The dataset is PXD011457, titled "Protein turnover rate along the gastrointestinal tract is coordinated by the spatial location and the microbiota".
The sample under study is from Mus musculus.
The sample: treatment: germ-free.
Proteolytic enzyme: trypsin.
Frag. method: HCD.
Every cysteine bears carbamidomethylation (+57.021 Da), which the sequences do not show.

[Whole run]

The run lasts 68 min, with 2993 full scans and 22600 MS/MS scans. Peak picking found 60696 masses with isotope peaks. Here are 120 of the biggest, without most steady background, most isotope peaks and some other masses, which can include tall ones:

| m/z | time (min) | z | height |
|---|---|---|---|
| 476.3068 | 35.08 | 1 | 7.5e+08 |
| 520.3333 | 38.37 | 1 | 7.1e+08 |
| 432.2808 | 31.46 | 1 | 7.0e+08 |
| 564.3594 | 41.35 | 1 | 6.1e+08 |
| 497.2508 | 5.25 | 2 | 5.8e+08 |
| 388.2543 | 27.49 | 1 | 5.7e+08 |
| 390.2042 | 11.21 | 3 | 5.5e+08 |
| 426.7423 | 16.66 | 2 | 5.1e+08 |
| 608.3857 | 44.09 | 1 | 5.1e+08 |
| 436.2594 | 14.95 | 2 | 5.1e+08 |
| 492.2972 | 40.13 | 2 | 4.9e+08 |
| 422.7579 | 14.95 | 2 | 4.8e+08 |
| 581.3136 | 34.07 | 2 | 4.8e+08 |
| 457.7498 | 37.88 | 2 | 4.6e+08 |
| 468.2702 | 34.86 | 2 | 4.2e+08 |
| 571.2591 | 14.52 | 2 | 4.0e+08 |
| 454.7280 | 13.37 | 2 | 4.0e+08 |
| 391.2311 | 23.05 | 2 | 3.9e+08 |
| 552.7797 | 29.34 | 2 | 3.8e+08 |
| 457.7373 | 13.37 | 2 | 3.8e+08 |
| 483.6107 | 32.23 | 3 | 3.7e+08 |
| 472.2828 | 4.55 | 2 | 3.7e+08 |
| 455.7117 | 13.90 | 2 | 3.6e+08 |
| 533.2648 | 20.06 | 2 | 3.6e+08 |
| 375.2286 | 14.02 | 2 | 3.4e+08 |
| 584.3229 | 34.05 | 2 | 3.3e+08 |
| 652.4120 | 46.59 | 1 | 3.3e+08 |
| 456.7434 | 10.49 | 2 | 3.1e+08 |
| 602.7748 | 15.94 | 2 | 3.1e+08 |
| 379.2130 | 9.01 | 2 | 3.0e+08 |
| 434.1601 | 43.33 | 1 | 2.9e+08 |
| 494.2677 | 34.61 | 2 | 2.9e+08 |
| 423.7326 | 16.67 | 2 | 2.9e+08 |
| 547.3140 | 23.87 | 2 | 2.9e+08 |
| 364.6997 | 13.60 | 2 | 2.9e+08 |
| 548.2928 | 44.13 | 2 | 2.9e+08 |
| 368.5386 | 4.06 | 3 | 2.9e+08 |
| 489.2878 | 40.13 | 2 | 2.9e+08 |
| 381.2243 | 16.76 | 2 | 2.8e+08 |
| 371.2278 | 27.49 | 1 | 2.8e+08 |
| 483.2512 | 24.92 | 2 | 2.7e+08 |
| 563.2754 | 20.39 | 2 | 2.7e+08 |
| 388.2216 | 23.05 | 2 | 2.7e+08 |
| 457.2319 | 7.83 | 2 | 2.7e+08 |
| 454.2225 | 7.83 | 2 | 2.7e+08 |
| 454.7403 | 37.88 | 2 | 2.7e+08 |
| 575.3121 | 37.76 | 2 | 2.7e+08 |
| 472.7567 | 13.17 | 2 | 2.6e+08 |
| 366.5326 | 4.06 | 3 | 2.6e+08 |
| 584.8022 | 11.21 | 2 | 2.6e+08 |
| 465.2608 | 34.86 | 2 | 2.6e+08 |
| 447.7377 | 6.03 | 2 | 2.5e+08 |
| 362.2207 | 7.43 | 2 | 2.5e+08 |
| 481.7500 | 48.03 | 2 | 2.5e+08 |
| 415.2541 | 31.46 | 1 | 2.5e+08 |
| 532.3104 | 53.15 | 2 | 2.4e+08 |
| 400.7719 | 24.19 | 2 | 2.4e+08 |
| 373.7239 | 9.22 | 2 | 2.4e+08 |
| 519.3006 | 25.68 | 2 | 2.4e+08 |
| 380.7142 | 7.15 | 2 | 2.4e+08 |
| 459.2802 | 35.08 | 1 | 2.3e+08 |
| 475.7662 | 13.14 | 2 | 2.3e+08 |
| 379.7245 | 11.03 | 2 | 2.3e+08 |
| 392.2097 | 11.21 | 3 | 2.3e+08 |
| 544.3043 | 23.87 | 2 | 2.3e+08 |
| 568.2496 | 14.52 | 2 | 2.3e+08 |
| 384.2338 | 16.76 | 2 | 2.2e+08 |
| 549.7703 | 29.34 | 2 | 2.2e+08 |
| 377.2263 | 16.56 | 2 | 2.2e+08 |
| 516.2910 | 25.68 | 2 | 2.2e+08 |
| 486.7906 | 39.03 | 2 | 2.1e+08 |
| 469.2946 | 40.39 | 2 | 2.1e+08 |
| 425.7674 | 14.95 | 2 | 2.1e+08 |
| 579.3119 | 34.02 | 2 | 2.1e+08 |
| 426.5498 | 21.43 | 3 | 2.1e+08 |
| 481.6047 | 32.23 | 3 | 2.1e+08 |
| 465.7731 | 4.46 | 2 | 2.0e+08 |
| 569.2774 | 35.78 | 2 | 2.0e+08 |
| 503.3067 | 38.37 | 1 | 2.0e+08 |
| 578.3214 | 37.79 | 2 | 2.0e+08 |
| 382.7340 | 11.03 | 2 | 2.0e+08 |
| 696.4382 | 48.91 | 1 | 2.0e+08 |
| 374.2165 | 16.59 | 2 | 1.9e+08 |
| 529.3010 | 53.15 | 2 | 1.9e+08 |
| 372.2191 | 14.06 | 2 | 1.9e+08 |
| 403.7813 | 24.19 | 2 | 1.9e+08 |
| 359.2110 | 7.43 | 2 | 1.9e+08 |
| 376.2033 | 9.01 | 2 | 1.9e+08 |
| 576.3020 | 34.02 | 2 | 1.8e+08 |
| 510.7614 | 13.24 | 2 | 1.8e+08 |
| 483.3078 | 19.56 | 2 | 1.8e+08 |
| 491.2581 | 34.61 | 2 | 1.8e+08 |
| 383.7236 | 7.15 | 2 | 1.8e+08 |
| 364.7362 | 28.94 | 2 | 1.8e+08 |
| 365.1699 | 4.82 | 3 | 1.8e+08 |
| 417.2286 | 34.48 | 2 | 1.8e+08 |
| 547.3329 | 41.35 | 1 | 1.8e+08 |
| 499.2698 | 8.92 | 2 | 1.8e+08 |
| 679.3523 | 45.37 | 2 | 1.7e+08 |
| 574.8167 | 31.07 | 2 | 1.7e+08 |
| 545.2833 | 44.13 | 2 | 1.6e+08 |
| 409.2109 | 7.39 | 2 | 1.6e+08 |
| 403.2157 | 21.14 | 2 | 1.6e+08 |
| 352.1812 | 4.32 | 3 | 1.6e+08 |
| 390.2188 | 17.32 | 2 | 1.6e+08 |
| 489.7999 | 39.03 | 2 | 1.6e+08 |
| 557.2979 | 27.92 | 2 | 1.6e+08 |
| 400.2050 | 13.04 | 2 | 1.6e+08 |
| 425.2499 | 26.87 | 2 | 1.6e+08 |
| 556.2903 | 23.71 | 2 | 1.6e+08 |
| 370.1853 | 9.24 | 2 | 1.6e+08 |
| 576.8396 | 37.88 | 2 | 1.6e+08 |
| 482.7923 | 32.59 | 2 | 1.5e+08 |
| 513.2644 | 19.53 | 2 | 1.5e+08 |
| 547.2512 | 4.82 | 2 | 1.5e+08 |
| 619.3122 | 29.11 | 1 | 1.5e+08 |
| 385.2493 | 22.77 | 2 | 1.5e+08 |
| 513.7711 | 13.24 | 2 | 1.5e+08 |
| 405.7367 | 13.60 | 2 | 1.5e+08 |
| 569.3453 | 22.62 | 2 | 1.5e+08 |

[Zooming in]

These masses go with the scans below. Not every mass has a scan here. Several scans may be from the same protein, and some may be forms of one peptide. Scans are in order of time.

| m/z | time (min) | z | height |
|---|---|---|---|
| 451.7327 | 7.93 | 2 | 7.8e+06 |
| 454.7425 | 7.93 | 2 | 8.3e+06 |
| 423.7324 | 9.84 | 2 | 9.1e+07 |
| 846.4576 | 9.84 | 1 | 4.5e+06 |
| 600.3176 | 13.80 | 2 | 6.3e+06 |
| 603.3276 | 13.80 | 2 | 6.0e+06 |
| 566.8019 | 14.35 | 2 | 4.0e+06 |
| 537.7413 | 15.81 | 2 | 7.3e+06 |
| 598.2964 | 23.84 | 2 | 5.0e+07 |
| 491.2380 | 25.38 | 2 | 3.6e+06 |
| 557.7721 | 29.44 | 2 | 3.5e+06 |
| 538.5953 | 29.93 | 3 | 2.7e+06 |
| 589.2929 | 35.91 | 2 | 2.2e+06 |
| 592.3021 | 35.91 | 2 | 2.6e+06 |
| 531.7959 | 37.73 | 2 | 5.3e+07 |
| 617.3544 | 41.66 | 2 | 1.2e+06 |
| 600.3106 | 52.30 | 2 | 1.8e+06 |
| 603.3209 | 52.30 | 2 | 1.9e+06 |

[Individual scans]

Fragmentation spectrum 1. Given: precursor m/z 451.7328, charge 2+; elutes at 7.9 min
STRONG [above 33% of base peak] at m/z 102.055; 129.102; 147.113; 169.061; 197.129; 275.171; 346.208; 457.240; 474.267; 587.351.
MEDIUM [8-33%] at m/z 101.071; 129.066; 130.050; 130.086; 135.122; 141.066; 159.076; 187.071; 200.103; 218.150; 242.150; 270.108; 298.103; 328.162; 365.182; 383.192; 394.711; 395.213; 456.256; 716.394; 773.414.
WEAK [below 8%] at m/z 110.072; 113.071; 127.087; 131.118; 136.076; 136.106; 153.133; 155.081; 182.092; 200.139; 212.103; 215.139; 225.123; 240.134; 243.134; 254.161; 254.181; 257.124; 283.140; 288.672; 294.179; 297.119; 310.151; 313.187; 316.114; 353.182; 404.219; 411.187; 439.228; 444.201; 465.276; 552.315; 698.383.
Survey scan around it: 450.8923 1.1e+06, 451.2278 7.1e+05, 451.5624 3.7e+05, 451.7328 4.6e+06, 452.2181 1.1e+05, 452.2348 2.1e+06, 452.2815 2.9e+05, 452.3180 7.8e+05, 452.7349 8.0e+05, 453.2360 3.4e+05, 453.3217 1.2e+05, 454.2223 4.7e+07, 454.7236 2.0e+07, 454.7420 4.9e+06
Fragment annotation:
y1 +K: 147.113
y2 +A: 218.150
y3 +G: 275.171
y4 +A: 346.208
y5 +Q: 474.267
y6 +I: 587.351
y6^2: 294.179
y7 +E: 716.394
y8 +G: 773.414
b2 +EG: 187.071
b3 +E: 316.114
y1-H2O: 129.102
y1-NH3: 130.086
y2-H2O: 200.139
y5-NH3: 457.240
y7-H2O: 698.383
b2-H2O: 169.061
b3-H2O: 298.103
b4-H2O: 411.187
a1: 102.055
a2: 159.076
AG internal: 129.066
QA internal: 200.103
EI-CO internal: 215.139
EI-H2O internal: 225.123
IQ internal: 242.150
EI internal: 243.134
QAG internal: 257.124
IQA internal: 313.187
QAGA internal: 328.162
imm Q: 101.071
Hits:
* EGEIQAGAK	99%
From: Cytoplasmic dynein 1 intermediate chain 2 (Dync1i2, O88487)

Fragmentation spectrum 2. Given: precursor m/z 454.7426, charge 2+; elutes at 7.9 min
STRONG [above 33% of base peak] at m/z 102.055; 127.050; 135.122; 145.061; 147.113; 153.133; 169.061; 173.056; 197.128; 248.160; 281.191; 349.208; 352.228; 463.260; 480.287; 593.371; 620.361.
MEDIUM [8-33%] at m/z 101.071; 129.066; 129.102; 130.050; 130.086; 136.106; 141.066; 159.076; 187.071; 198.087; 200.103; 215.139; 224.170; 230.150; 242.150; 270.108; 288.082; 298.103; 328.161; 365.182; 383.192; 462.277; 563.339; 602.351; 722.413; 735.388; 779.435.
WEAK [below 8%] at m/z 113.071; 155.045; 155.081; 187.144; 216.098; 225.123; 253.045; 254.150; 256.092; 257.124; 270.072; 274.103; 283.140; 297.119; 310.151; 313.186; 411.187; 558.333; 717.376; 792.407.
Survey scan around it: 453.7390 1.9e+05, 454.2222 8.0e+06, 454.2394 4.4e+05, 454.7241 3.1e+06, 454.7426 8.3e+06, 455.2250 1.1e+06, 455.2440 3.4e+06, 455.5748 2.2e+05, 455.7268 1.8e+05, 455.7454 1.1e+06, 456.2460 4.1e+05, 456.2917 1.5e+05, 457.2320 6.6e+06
Compared with scan 1, this peptide measures about 6.02 Da heavier. The peaks in common include that scan's b2. Shifted by that mass: that scan's y1 to 153.133, y2 to 224.170, y3 to 281.191, y4 to 352.228, y5 to 480.287.
Fragment annotation:
y1 +K(+6.02): 153.133
y2 +A: 224.170
y3 +G: 281.191
y4 +A: 352.228
y5 +Q: 480.287
y6 +I: 593.371
y7 +E: 722.413
y8 +G: 779.435
b2 +EG: 187.071
y1-H2O: 135.122
y1-NH3: 136.106
y5-NH3: 463.260
b2-H2O: 169.061
b3-H2O: 298.103
b4-H2O: 411.187
a1: 102.055
a2: 159.076
AG internal: 129.066
QA internal: 200.103
IQ internal: 242.150
QAG internal: 257.124
IQA internal: 313.186
QAGA internal: 328.161
imm Q: 101.071
Hits:
* EGEIQAGAK(+6.02)	99%
From: Cytoplasmic dynein 1 intermediate chain 2 (Dync1i2, O88487)

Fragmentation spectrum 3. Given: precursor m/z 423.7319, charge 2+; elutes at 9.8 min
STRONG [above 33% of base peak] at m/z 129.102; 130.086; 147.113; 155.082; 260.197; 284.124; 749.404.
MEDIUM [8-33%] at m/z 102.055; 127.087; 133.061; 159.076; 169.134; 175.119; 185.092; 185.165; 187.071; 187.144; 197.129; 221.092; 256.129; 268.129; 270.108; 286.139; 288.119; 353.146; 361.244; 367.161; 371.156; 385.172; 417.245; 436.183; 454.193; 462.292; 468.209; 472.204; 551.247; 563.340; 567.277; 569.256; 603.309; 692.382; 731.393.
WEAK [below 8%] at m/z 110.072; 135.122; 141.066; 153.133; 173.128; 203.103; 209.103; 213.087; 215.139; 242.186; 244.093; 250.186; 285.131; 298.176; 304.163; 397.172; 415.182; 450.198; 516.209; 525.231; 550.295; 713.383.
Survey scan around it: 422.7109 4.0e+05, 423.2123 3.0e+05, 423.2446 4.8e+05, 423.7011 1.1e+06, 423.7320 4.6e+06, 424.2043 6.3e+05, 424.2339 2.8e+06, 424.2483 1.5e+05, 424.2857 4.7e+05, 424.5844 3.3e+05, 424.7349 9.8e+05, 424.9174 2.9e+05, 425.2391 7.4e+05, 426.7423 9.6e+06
Fragment annotation:
y1 +K: 147.113
y2 +L: 260.197
y3 +T: 361.244
y4 +T: 462.292
y5 +T: 563.340
y6 +E: 692.382
y7 +G: 749.404
b2 +PG: 155.082
b3 +E: 284.124
b4 +T: 385.172
y1-H2O: 129.102
y1-NH3: 130.086
y2-H2O: 242.186
y7-H2O: 731.393
b4-H2O: 367.161
b5-H2O: 468.209
b6-H2O: 569.256
a2: 127.087
a3: 256.129
GE-CO internal: 159.076
TT-H2O internal: 185.092
GE internal: 187.071
TL-CO internal: 187.144
TL-H2O internal: 197.129
TT internal: 203.103
TL internal: 215.139
GET-H2O internal: 270.108
GET internal: 288.119
imm E: 102.055
Hits:
* PGETTTLK	99%
From: Carbonic anhydrase 6 (Ca6, P18761)

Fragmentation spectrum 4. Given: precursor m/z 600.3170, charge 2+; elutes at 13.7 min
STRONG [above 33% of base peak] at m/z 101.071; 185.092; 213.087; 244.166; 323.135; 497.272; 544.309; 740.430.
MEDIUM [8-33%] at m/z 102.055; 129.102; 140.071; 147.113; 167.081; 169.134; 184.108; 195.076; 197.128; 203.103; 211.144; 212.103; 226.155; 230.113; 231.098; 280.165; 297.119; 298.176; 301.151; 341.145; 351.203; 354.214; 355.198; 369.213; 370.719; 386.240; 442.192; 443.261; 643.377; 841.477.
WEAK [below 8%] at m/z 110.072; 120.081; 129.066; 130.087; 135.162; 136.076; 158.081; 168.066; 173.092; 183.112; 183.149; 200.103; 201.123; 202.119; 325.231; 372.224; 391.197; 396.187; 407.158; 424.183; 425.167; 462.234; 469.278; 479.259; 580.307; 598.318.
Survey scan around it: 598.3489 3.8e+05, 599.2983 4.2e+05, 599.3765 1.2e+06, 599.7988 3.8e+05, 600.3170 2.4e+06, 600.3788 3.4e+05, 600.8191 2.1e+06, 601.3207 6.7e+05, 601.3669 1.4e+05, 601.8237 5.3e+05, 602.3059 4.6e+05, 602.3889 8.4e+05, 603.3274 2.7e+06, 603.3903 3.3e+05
Fragment annotation:
y1 +K: 147.113
y2 +P: 244.166
y3 +Q: 372.224
y4 +A: 443.261
y5 +T: 544.309
y6 +V: 643.377
y7 +P: 740.430
y7^2: 370.719
y8 +T: 841.477
b2 +ET: 231.098
y1-H2O: 129.102
y1-NH3: 130.087
y2-H2O: 226.155
y3-H2O: 354.214
y3-NH3: 355.198
b2-H2O: 213.087
b3-H2O: 341.145
b4-H2O: 442.192
a1: 102.055
a2: 203.103
PV-CO internal: 169.134
TA internal: 173.092
VT-H2O internal: 183.112
PV internal: 197.128
AQ internal: 200.103
VT internal: 201.123
TQ-CO internal: 202.119
TQ-H2O internal: 212.103
TQ internal: 230.113
TPV-H2O internal: 280.165
TPV internal: 298.176
TAQ internal: 301.151
PVTA internal: 369.213
PVTAQ internal: 497.272
imm Q: 101.071
Hits:
* ETQTPVTAQPK	99%
From: Cytoplasmic dynein 1 intermediate chain 2 (Dync1i2, O88487)

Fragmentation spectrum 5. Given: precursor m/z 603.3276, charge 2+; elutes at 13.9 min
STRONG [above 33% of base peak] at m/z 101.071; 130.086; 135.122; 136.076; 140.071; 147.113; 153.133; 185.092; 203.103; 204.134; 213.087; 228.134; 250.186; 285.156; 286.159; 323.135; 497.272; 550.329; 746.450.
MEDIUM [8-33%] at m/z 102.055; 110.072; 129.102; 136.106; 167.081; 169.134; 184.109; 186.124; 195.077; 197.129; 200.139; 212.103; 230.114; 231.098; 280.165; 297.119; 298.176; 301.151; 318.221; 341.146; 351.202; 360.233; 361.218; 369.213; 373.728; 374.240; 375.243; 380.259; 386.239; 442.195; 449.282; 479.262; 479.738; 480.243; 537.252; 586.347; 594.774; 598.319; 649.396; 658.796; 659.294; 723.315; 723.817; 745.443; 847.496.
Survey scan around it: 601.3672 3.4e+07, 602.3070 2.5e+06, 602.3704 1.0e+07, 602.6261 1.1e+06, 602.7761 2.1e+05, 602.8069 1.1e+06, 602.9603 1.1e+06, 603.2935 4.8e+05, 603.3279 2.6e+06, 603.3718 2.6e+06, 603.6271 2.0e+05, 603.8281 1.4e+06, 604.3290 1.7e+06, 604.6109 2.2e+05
Compared with scan 4, this peptide measures about 6.02 Da heavier. Recurring here: that scan's b2. Moved by the same mass: scan 4's y1 to 153.133, y2 to 250.186, y4 to 449.282, y5 to 550.329, y6 to 649.396.
Fragment annotation:
y1 +K(+6.02): 153.133
y2 +P: 250.186
y4 +AQ: 449.282
y5 +T: 550.329
y6 +V: 649.396
y7 +P: 746.450
y7^2: 373.728
y8 +T: 847.496
b2 +ET: 231.098
y1-H2O: 135.122
y1-NH3: 136.106
y3-H2O: 360.233
y3-NH3: 361.218
b2-H2O: 213.087
b3-H2O: 341.146
b4-H2O: 442.195
a1: 102.055
a2: 203.103
TPV-H2O internal: 280.165
TPV internal: 298.176
TAQ internal: 301.151
PVTA internal: 369.213
PVTAQ internal: 497.272
imm Q: 101.071
Hits:
* ETQTPVTAQPK(+6.02)	99%
From: Cytoplasmic dynein 1 intermediate chain 2 (Dync1i2, O88487)

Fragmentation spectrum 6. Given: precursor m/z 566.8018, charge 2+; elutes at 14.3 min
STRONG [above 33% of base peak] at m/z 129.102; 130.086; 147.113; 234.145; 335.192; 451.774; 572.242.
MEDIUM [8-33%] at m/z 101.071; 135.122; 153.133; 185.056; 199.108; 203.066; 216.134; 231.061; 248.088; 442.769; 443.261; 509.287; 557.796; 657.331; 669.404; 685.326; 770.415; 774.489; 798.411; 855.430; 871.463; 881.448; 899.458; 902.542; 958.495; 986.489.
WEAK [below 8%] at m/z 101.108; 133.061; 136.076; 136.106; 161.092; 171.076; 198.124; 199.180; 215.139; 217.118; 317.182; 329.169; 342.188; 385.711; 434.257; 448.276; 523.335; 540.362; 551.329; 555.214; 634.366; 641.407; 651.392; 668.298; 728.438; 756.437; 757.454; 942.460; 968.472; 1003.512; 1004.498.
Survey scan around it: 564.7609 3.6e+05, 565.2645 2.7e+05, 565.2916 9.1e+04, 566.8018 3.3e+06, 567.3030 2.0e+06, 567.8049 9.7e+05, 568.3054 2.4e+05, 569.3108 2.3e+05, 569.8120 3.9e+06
Fragment annotation:
y1 +K: 147.113
y2 +S: 234.145
y3 +T: 335.192
y4 +L: 448.276
y7 +GRI: 774.489
y8 +Q: 902.542
y8^2: 451.774
y9^2 +D: 509.287
b2 +DD: 231.061
b5 +QGR: 572.242
b6 +I: 685.326
b7 +L: 798.411
b8 +T: 899.458
b9 +S: 986.489
y1-H2O: 129.102
y1-NH3: 130.086
y2-H2O: 216.134
y2-NH3: 217.118
y3-H2O: 317.182
y7-NH3: 757.454
y8-H2O^2: 442.769
y8-NH3^2: 443.261
b5-NH3: 555.214
b6-NH3: 668.298
b8-H2O: 881.448
b9-H2O: 968.472
a2: 203.066
a6: 657.331
a7: 770.415
a8: 871.463
a9: 958.495
prec-H2O^2: 557.796
LT internal: 215.139
QGR internal: 342.188
imm Q: 101.071
imm K: 101.108
Hits:
* DDQGRILTSK	99%
From: Aldose reductase-related protein 2 (Akr1b8, P45377)

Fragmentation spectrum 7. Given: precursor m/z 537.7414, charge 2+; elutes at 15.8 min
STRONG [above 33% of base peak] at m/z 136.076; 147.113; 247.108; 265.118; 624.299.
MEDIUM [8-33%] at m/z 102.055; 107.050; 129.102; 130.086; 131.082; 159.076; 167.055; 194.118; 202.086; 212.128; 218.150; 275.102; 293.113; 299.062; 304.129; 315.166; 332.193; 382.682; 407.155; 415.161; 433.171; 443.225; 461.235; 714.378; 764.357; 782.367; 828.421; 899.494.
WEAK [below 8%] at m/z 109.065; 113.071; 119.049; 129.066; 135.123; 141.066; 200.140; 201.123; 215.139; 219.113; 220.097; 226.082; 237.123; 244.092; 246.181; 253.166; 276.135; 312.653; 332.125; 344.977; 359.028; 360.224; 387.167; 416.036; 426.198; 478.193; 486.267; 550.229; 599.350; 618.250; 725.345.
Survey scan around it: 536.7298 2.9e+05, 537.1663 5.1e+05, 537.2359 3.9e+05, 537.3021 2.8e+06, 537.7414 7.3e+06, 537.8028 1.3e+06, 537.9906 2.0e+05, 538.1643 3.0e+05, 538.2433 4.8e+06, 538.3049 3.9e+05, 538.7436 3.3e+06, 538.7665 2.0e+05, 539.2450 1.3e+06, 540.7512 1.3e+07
Fragment annotation:
y1 +K: 147.113
y2 +A: 218.150
y3 +N: 332.193
y4 +E: 461.235
y5 +Y: 624.299
y5^2: 312.653
y6 +T: 725.345
y7 +G: 782.367
b2 +EY: 293.113
y1-H2O: 129.102
y1-NH3: 130.086
y2-H2O: 200.140
y2-NH3: 201.123
y3-NH3: 315.166
y4-H2O: 443.225
y7-H2O: 764.357
y7-H2O^2: 382.682
b2-H2O: 275.102
b3-H2O: 332.125
b4-H2O: 433.171
a1: 102.055
a2: 265.118
GT-CO internal: 131.082
GT-H2O internal: 141.066
GT internal: 159.076
EN-H2O internal: 226.082
EN internal: 244.092
YEN internal: 407.155
YENA internal: 478.193
imm Y: 136.076
Hits:
* EYGTYENAK	99%
From: Carbonic anhydrase 6 (Ca6, P18761)
Apparently also in the isolation window: LRSEIDNVK, charge 2, m/z 537.30; its peaks: y2 246.181, y3 360.224, b4 486.267, b5 599.350, b6 714.378, b7 828.421

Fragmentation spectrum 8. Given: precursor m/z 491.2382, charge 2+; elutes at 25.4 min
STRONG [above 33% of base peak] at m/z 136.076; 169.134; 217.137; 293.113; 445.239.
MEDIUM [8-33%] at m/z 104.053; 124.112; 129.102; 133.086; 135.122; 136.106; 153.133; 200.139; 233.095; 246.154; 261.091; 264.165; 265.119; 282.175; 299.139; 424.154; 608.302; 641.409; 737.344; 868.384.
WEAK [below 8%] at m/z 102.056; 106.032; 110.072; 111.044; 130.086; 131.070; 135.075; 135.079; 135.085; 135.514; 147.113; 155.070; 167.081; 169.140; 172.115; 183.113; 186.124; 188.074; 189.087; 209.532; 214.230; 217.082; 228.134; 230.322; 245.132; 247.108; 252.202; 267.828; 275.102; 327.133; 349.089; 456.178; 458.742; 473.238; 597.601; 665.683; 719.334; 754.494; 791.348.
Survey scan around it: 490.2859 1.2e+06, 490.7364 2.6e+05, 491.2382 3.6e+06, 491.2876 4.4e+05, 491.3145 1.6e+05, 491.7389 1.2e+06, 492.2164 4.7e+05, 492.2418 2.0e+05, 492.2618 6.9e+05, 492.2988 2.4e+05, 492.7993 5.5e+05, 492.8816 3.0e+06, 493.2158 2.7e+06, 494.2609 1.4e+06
Fragment annotation:
y1 +K(+6.02): 153.133
y2 +E: 282.175
y3 +Y: 445.239
y4 +Y: 608.302
y5 +E: 737.344
y6 +M: 868.384
b2 +IM: 245.132
y1-H2O: 135.122
y1-NH3: 136.106
y2-H2O: 264.165
y5-H2O: 719.334
a2: 217.137
ME-CO internal: 233.095
ME internal: 261.091
EY-CO internal: 265.119
EY-H2O internal: 275.102
EY internal: 293.113
YY-CO internal: 299.139
YY internal: 327.133
MEY internal: 424.154
EYY internal: 456.178
imm E: 102.056
imm M: 104.053
imm Y: 136.076
Hits:
* IMEYYEK(+6.02)	99%
From: V-type proton ATPase subunit E 1 (Atp6v1e1, P50518)

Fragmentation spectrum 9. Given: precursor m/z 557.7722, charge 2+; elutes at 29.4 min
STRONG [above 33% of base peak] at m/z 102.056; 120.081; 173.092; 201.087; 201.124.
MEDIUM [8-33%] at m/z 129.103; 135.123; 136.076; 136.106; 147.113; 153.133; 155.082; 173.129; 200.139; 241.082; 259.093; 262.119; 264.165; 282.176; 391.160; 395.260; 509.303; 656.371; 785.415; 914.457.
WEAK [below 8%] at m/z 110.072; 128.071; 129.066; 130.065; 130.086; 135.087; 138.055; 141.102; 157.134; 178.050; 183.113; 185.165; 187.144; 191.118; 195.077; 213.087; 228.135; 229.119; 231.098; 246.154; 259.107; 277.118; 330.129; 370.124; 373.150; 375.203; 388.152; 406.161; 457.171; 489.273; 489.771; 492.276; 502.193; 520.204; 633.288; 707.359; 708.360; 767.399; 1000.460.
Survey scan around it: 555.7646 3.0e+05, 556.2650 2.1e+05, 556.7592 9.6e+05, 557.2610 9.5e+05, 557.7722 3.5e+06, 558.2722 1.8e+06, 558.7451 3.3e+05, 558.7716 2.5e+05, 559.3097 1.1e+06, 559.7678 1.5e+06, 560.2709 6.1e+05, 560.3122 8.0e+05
Fragment annotation:
y1 +K(+6.02): 153.133
y2 +E: 282.176
y3 +I: 395.260
y4 +N: 509.303
y5 +F: 656.371
y6 +E: 785.415
y7 +E: 914.457
b2 +AE: 201.087
b3 +E: 330.129
y1-H2O: 135.123
y1-NH3: 136.106
y2-H2O: 264.165
y4-NH3: 492.276
y6-H2O: 767.399
a2: 173.092
NI-CO internal: 200.139
NI internal: 228.135
EE-CO internal: 231.098
EE-H2O internal: 241.082
EE internal: 259.093
EF-H2O internal: 259.107
FN internal: 262.119
EF internal: 277.118
EFN-H2O internal: 373.150
FNI internal: 375.203
EEF-H2O internal: 388.152
EFN internal: 391.160
EEF internal: 406.161
EEFN internal: 520.204
imm E: 102.056
imm F: 120.081
Hits:
* AEEEFNIEK(+6.02)	99%
From: V-type proton ATPase subunit E 1 (Atp6v1e1, P50518) (or a close relative)

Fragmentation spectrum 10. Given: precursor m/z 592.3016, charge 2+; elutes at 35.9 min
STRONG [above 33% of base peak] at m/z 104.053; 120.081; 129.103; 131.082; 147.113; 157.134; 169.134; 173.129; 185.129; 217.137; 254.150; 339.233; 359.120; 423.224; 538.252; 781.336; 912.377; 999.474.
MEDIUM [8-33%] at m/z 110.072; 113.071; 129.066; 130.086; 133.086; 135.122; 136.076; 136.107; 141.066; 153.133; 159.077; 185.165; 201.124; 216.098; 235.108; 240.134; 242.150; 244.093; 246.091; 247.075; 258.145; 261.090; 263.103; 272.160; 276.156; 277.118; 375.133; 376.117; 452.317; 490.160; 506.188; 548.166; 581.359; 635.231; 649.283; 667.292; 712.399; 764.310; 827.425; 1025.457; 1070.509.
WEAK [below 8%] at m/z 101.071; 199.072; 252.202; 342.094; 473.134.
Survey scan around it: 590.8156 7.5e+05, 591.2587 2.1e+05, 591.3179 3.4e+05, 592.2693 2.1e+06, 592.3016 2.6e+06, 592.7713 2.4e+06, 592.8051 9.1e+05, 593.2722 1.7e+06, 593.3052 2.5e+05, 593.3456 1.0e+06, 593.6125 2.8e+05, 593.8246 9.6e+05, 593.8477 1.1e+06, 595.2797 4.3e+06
Fragment annotation:
y1 +K(+6.02): 153.133
y2 +V: 252.202
y3 +S: 339.233
y4 +I: 452.317
y5 +E: 581.359
y6 +M: 712.399
y7 +D: 827.425
y9 +GD: 999.474
y10 +A: 1070.509
b2 +LA: 185.129
b3 +G: 242.150
y1-H2O: 135.122
y1-NH3: 136.107
a2: 157.134
AGD internal: 244.093
AGDD internal: 359.120
DME internal: 376.117
imm M: 104.053
Hits:
* LAGDDMEISVK(+6.02)	99%
From: Calpain-1 catalytic subunit (Capn1, O35350)

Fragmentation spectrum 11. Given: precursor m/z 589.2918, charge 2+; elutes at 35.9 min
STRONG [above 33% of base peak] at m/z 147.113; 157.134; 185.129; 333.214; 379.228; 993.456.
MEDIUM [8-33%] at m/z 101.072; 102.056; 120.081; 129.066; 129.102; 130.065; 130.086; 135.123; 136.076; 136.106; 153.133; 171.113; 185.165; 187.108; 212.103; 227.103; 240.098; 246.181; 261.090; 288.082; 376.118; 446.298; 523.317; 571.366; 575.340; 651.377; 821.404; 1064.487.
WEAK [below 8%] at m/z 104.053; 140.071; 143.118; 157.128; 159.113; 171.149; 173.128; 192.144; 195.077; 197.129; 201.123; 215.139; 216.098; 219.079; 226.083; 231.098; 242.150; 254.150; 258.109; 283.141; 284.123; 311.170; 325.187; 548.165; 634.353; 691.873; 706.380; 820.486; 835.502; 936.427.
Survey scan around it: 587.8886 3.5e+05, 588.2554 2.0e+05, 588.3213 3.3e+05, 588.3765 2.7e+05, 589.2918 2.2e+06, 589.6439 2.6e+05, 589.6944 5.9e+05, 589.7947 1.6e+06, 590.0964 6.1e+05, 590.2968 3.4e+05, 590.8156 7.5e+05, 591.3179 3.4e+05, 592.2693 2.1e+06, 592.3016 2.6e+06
Relative to scan 10, the neutral mass is about 6.02 Da lighter. Shared peaks include scan 10's b2 and b3. Moved by the same mass: scan 10's y1 to 147.113, y2 to 246.181, y3 to 333.214, y4 to 446.298, y5 to 575.340.
Fragment annotation:
y1 +K: 147.113
y2 +V: 246.181
y3 +S: 333.214
y4 +I: 446.298
y5 +E: 575.340
y6 +M: 706.380
y7 +D: 821.404
y8 +D: 936.427
y9 +G: 993.456
y10 +A: 1064.487
b2 +LA: 185.129
b3 +G: 242.150
y1-H2O: 129.102
y1-NH3: 130.086
a2: 157.134
AG-CO internal: 101.072
AG internal: 129.066
SV-CO internal: 159.113
IS-CO internal: 173.128
SV internal: 187.108
IS internal: 201.123
ME internal: 261.090
GDD internal: 288.082
DME internal: 376.118
imm E: 102.056
imm M: 104.053
Hits:
* LAGDDMEISVK	99%
From: Calpain-1 catalytic subunit (Capn1, O35350)

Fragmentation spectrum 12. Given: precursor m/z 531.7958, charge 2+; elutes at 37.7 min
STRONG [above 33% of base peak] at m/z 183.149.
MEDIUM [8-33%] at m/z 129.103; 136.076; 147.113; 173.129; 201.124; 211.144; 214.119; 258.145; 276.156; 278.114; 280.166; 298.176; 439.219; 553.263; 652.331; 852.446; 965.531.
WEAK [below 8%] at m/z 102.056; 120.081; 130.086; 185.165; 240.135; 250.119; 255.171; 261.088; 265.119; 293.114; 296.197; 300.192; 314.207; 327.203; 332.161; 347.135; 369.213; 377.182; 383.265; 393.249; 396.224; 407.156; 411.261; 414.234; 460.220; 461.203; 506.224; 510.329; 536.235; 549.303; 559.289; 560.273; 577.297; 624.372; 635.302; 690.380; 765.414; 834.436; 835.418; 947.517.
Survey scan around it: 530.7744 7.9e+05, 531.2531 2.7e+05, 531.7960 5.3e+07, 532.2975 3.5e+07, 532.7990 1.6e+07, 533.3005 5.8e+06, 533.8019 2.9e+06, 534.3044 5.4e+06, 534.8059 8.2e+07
Fragment annotation:
y1 +K: 147.113
y2 +E: 276.156
y3 +Y: 439.219
y4 +N: 553.263
y5 +V: 652.331
y6 +L: 765.414
y7 +S: 852.446
y8 +L: 965.531
b2 +PL: 211.144
b3 +S: 298.176
b4 +L: 411.261
b5 +V: 510.329
b6 +N: 624.372
y1-H2O: 129.103
y1-NH3: 130.086
y2-H2O: 258.145
y4-NH3: 536.235
y5-NH3: 635.302
y7-H2O: 834.436
y7-NH3: 835.418
y8-H2O: 947.517
b3-H2O: 280.166
b4-H2O: 393.249
a2: 183.149
a4: 383.265
LS-CO internal: 173.129
LS internal: 201.124
VN internal: 214.119
NY-CO internal: 250.119
YE-CO internal: 265.119
NY internal: 278.114
YE internal: 293.114
LSL-H2O internal: 296.197
SLV internal: 300.192
LSL internal: 314.207
LVN internal: 327.203
VNY internal: 377.182
NYE internal: 407.156
SLVN internal: 414.234
VNYE internal: 506.224
imm E: 102.056
imm Y: 136.076
Hits:
* PLSLVNYEK	99%
From: Carbonic anhydrase 6 (Ca6, P18761)

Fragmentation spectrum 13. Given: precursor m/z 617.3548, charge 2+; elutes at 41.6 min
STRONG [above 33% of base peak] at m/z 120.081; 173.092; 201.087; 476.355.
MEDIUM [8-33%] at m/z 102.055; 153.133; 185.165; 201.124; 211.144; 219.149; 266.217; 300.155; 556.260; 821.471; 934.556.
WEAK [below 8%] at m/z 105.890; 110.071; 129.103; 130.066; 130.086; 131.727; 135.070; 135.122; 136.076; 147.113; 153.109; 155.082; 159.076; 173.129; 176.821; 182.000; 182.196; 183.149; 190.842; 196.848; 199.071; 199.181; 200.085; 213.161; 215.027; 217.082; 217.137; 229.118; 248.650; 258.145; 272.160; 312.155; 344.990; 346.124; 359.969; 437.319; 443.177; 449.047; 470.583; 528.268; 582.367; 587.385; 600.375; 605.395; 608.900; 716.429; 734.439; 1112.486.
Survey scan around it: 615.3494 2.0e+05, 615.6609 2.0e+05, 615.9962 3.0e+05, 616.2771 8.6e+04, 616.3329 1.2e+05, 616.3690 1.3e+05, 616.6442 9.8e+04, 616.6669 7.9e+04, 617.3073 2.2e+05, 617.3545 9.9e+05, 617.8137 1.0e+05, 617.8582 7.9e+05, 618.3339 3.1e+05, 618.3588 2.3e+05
Fragment annotation:
y1 +K(+6.02): 153.133
y2 +L: 266.217
y4 +PI: 476.355
y5 +E: 605.395
y6 +E: 734.439
y7 +S: 821.471
y8 +L: 934.556
b2 +AE: 201.087
b3 +V: 300.155
y1-H2O: 135.122
y5-H2O: 587.385
y6-H2O: 716.429
a2: 173.092
a3: 272.160
LS-CO internal: 173.129
PI-CO internal: 183.149
VL-CO internal: 185.165
SE-H2O internal: 199.071
LS internal: 201.124
PI internal: 211.144
VL internal: 213.161
SE internal: 217.082
EV internal: 229.118
SEE internal: 346.124
SEEP internal: 443.177
imm E: 102.055
Hits:
* AEVLSEEPILK(+6.02)	99%
From: eIF5-mimic protein 2 (Bzw1, Q9CQC6)

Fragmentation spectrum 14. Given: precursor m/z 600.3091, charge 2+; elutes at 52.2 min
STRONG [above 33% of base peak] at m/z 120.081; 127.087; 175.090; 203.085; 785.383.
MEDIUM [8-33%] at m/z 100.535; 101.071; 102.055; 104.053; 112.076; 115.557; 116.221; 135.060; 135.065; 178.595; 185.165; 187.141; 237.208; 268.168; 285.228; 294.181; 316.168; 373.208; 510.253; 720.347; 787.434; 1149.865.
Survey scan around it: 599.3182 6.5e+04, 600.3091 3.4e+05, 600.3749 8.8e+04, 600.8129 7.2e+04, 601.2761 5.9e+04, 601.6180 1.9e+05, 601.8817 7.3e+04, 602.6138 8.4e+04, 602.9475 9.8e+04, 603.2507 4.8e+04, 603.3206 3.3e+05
Fragment annotation:
y2 +FK: 294.181
y4 +SE: 510.253
y6 +FQ: 785.383
b2 +AM: 203.085
b3 +I: 316.168
a2: 175.090
imm Q: 101.071
imm E: 102.055
imm M: 104.053
imm F: 120.081
Hits:
* AMIVFQSEFK	99%
From: Tetraspanin-8 (Tspan8, Q8R3G9)

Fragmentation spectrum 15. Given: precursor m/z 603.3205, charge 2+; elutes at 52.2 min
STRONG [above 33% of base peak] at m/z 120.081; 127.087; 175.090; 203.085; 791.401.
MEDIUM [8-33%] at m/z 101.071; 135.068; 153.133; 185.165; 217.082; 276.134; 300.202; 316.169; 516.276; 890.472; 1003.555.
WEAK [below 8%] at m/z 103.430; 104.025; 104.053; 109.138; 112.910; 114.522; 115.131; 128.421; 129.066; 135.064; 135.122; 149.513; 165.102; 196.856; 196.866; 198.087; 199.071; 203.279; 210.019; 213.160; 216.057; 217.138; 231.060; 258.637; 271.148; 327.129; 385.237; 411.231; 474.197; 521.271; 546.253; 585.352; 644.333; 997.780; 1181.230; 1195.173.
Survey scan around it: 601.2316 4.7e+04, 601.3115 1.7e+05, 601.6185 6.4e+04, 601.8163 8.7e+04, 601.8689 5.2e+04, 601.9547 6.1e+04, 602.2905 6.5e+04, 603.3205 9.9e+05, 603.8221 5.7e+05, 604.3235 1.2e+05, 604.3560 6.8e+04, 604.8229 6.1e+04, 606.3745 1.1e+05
Against scan 14, this peptide measures about 6.02 Da heavier. Recurring here: that scan's b2 and b3. Moved by the same mass: scan 14's y2 to 300.202, y4 to 516.276, y6 to 791.401.
Fragment annotation:
y1 +K(+6.02): 153.133
y2 +F: 300.202
y4 +SE: 516.276
y5 +Q: 644.333
y6 +F: 791.401
y7 +V: 890.472
y8 +I: 1003.555
b2 +AM: 203.085
b3 +I: 316.169
y1-H2O: 135.122
y3-H2O: 411.231
a2: 175.090
IV-CO internal: 185.165
SE-H2O internal: 199.071
IV internal: 213.160
SE internal: 217.082
FQ internal: 276.134
imm Q: 101.071
imm M: 104.053
imm F: 120.081
Hits:
* AMIVFQSEFK(+6.02)	99%
From: Tetraspanin-8 (Tspan8, Q8R3G9)

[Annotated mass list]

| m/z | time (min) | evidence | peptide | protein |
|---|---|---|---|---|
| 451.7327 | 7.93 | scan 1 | EGEIQAGAK | Dync1i2 |
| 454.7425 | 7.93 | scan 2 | EGEIQAGAK(+6.02) | Dync1i2 |
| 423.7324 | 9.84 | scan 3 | PGETTTLK | Ca6 |
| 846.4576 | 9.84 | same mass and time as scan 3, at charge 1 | PGETTTLK | Ca6 |
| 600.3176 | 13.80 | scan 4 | ETQTPVTAQPK | Dync1i2 |
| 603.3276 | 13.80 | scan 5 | ETQTPVTAQPK(+6.02) | Dync1i2 |
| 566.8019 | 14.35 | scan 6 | DDQGRILTSK | Akr1b8 |
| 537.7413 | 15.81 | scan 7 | EYGTYENAK | Ca6 |
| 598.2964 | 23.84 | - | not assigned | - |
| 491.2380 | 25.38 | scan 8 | IMEYYEK(+6.02) | Atp6v1e1 |
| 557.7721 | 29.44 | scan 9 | AEEEFNIEK(+6.02) | Atp6v1e1 (or a close relative) |
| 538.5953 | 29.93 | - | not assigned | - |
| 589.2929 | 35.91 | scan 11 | LAGDDMEISVK | Capn1 |
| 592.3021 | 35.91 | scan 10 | LAGDDMEISVK(+6.02) | Capn1 |
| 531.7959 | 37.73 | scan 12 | PLSLVNYEK | Ca6 |
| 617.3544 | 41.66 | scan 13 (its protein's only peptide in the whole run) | AEVLSEEPILK(+6.02) | Bzw1 (rests on one peptide) |
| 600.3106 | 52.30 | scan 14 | AMIVFQSEFK | Tspan8 |
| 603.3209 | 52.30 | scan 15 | AMIVFQSEFK(+6.02) | Tspan8 |

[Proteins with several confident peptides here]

- Scans 1, 2, 4 and 5: 2 peptides of Cytoplasmic dynein 1 intermediate chain 2 (Dync1i2, O88487). These scans cover residues 133-143 and 230-238 of its 612 residues.
- Scans 3, 7 and 12: 3 peptides of Carbonic anhydrase 6 (Ca6, P18761). These scans cover residues 64-72, 144-152 and 189-196 of its 317 residues.
- Scans 8 and 9: 2 peptides of V-type proton ATPase subunit E 1 (Atp6v1e1, P50518). These scans cover residues 34-42 and 53-59 of its 226 residues. 1 of the peptides could also come from a close relative.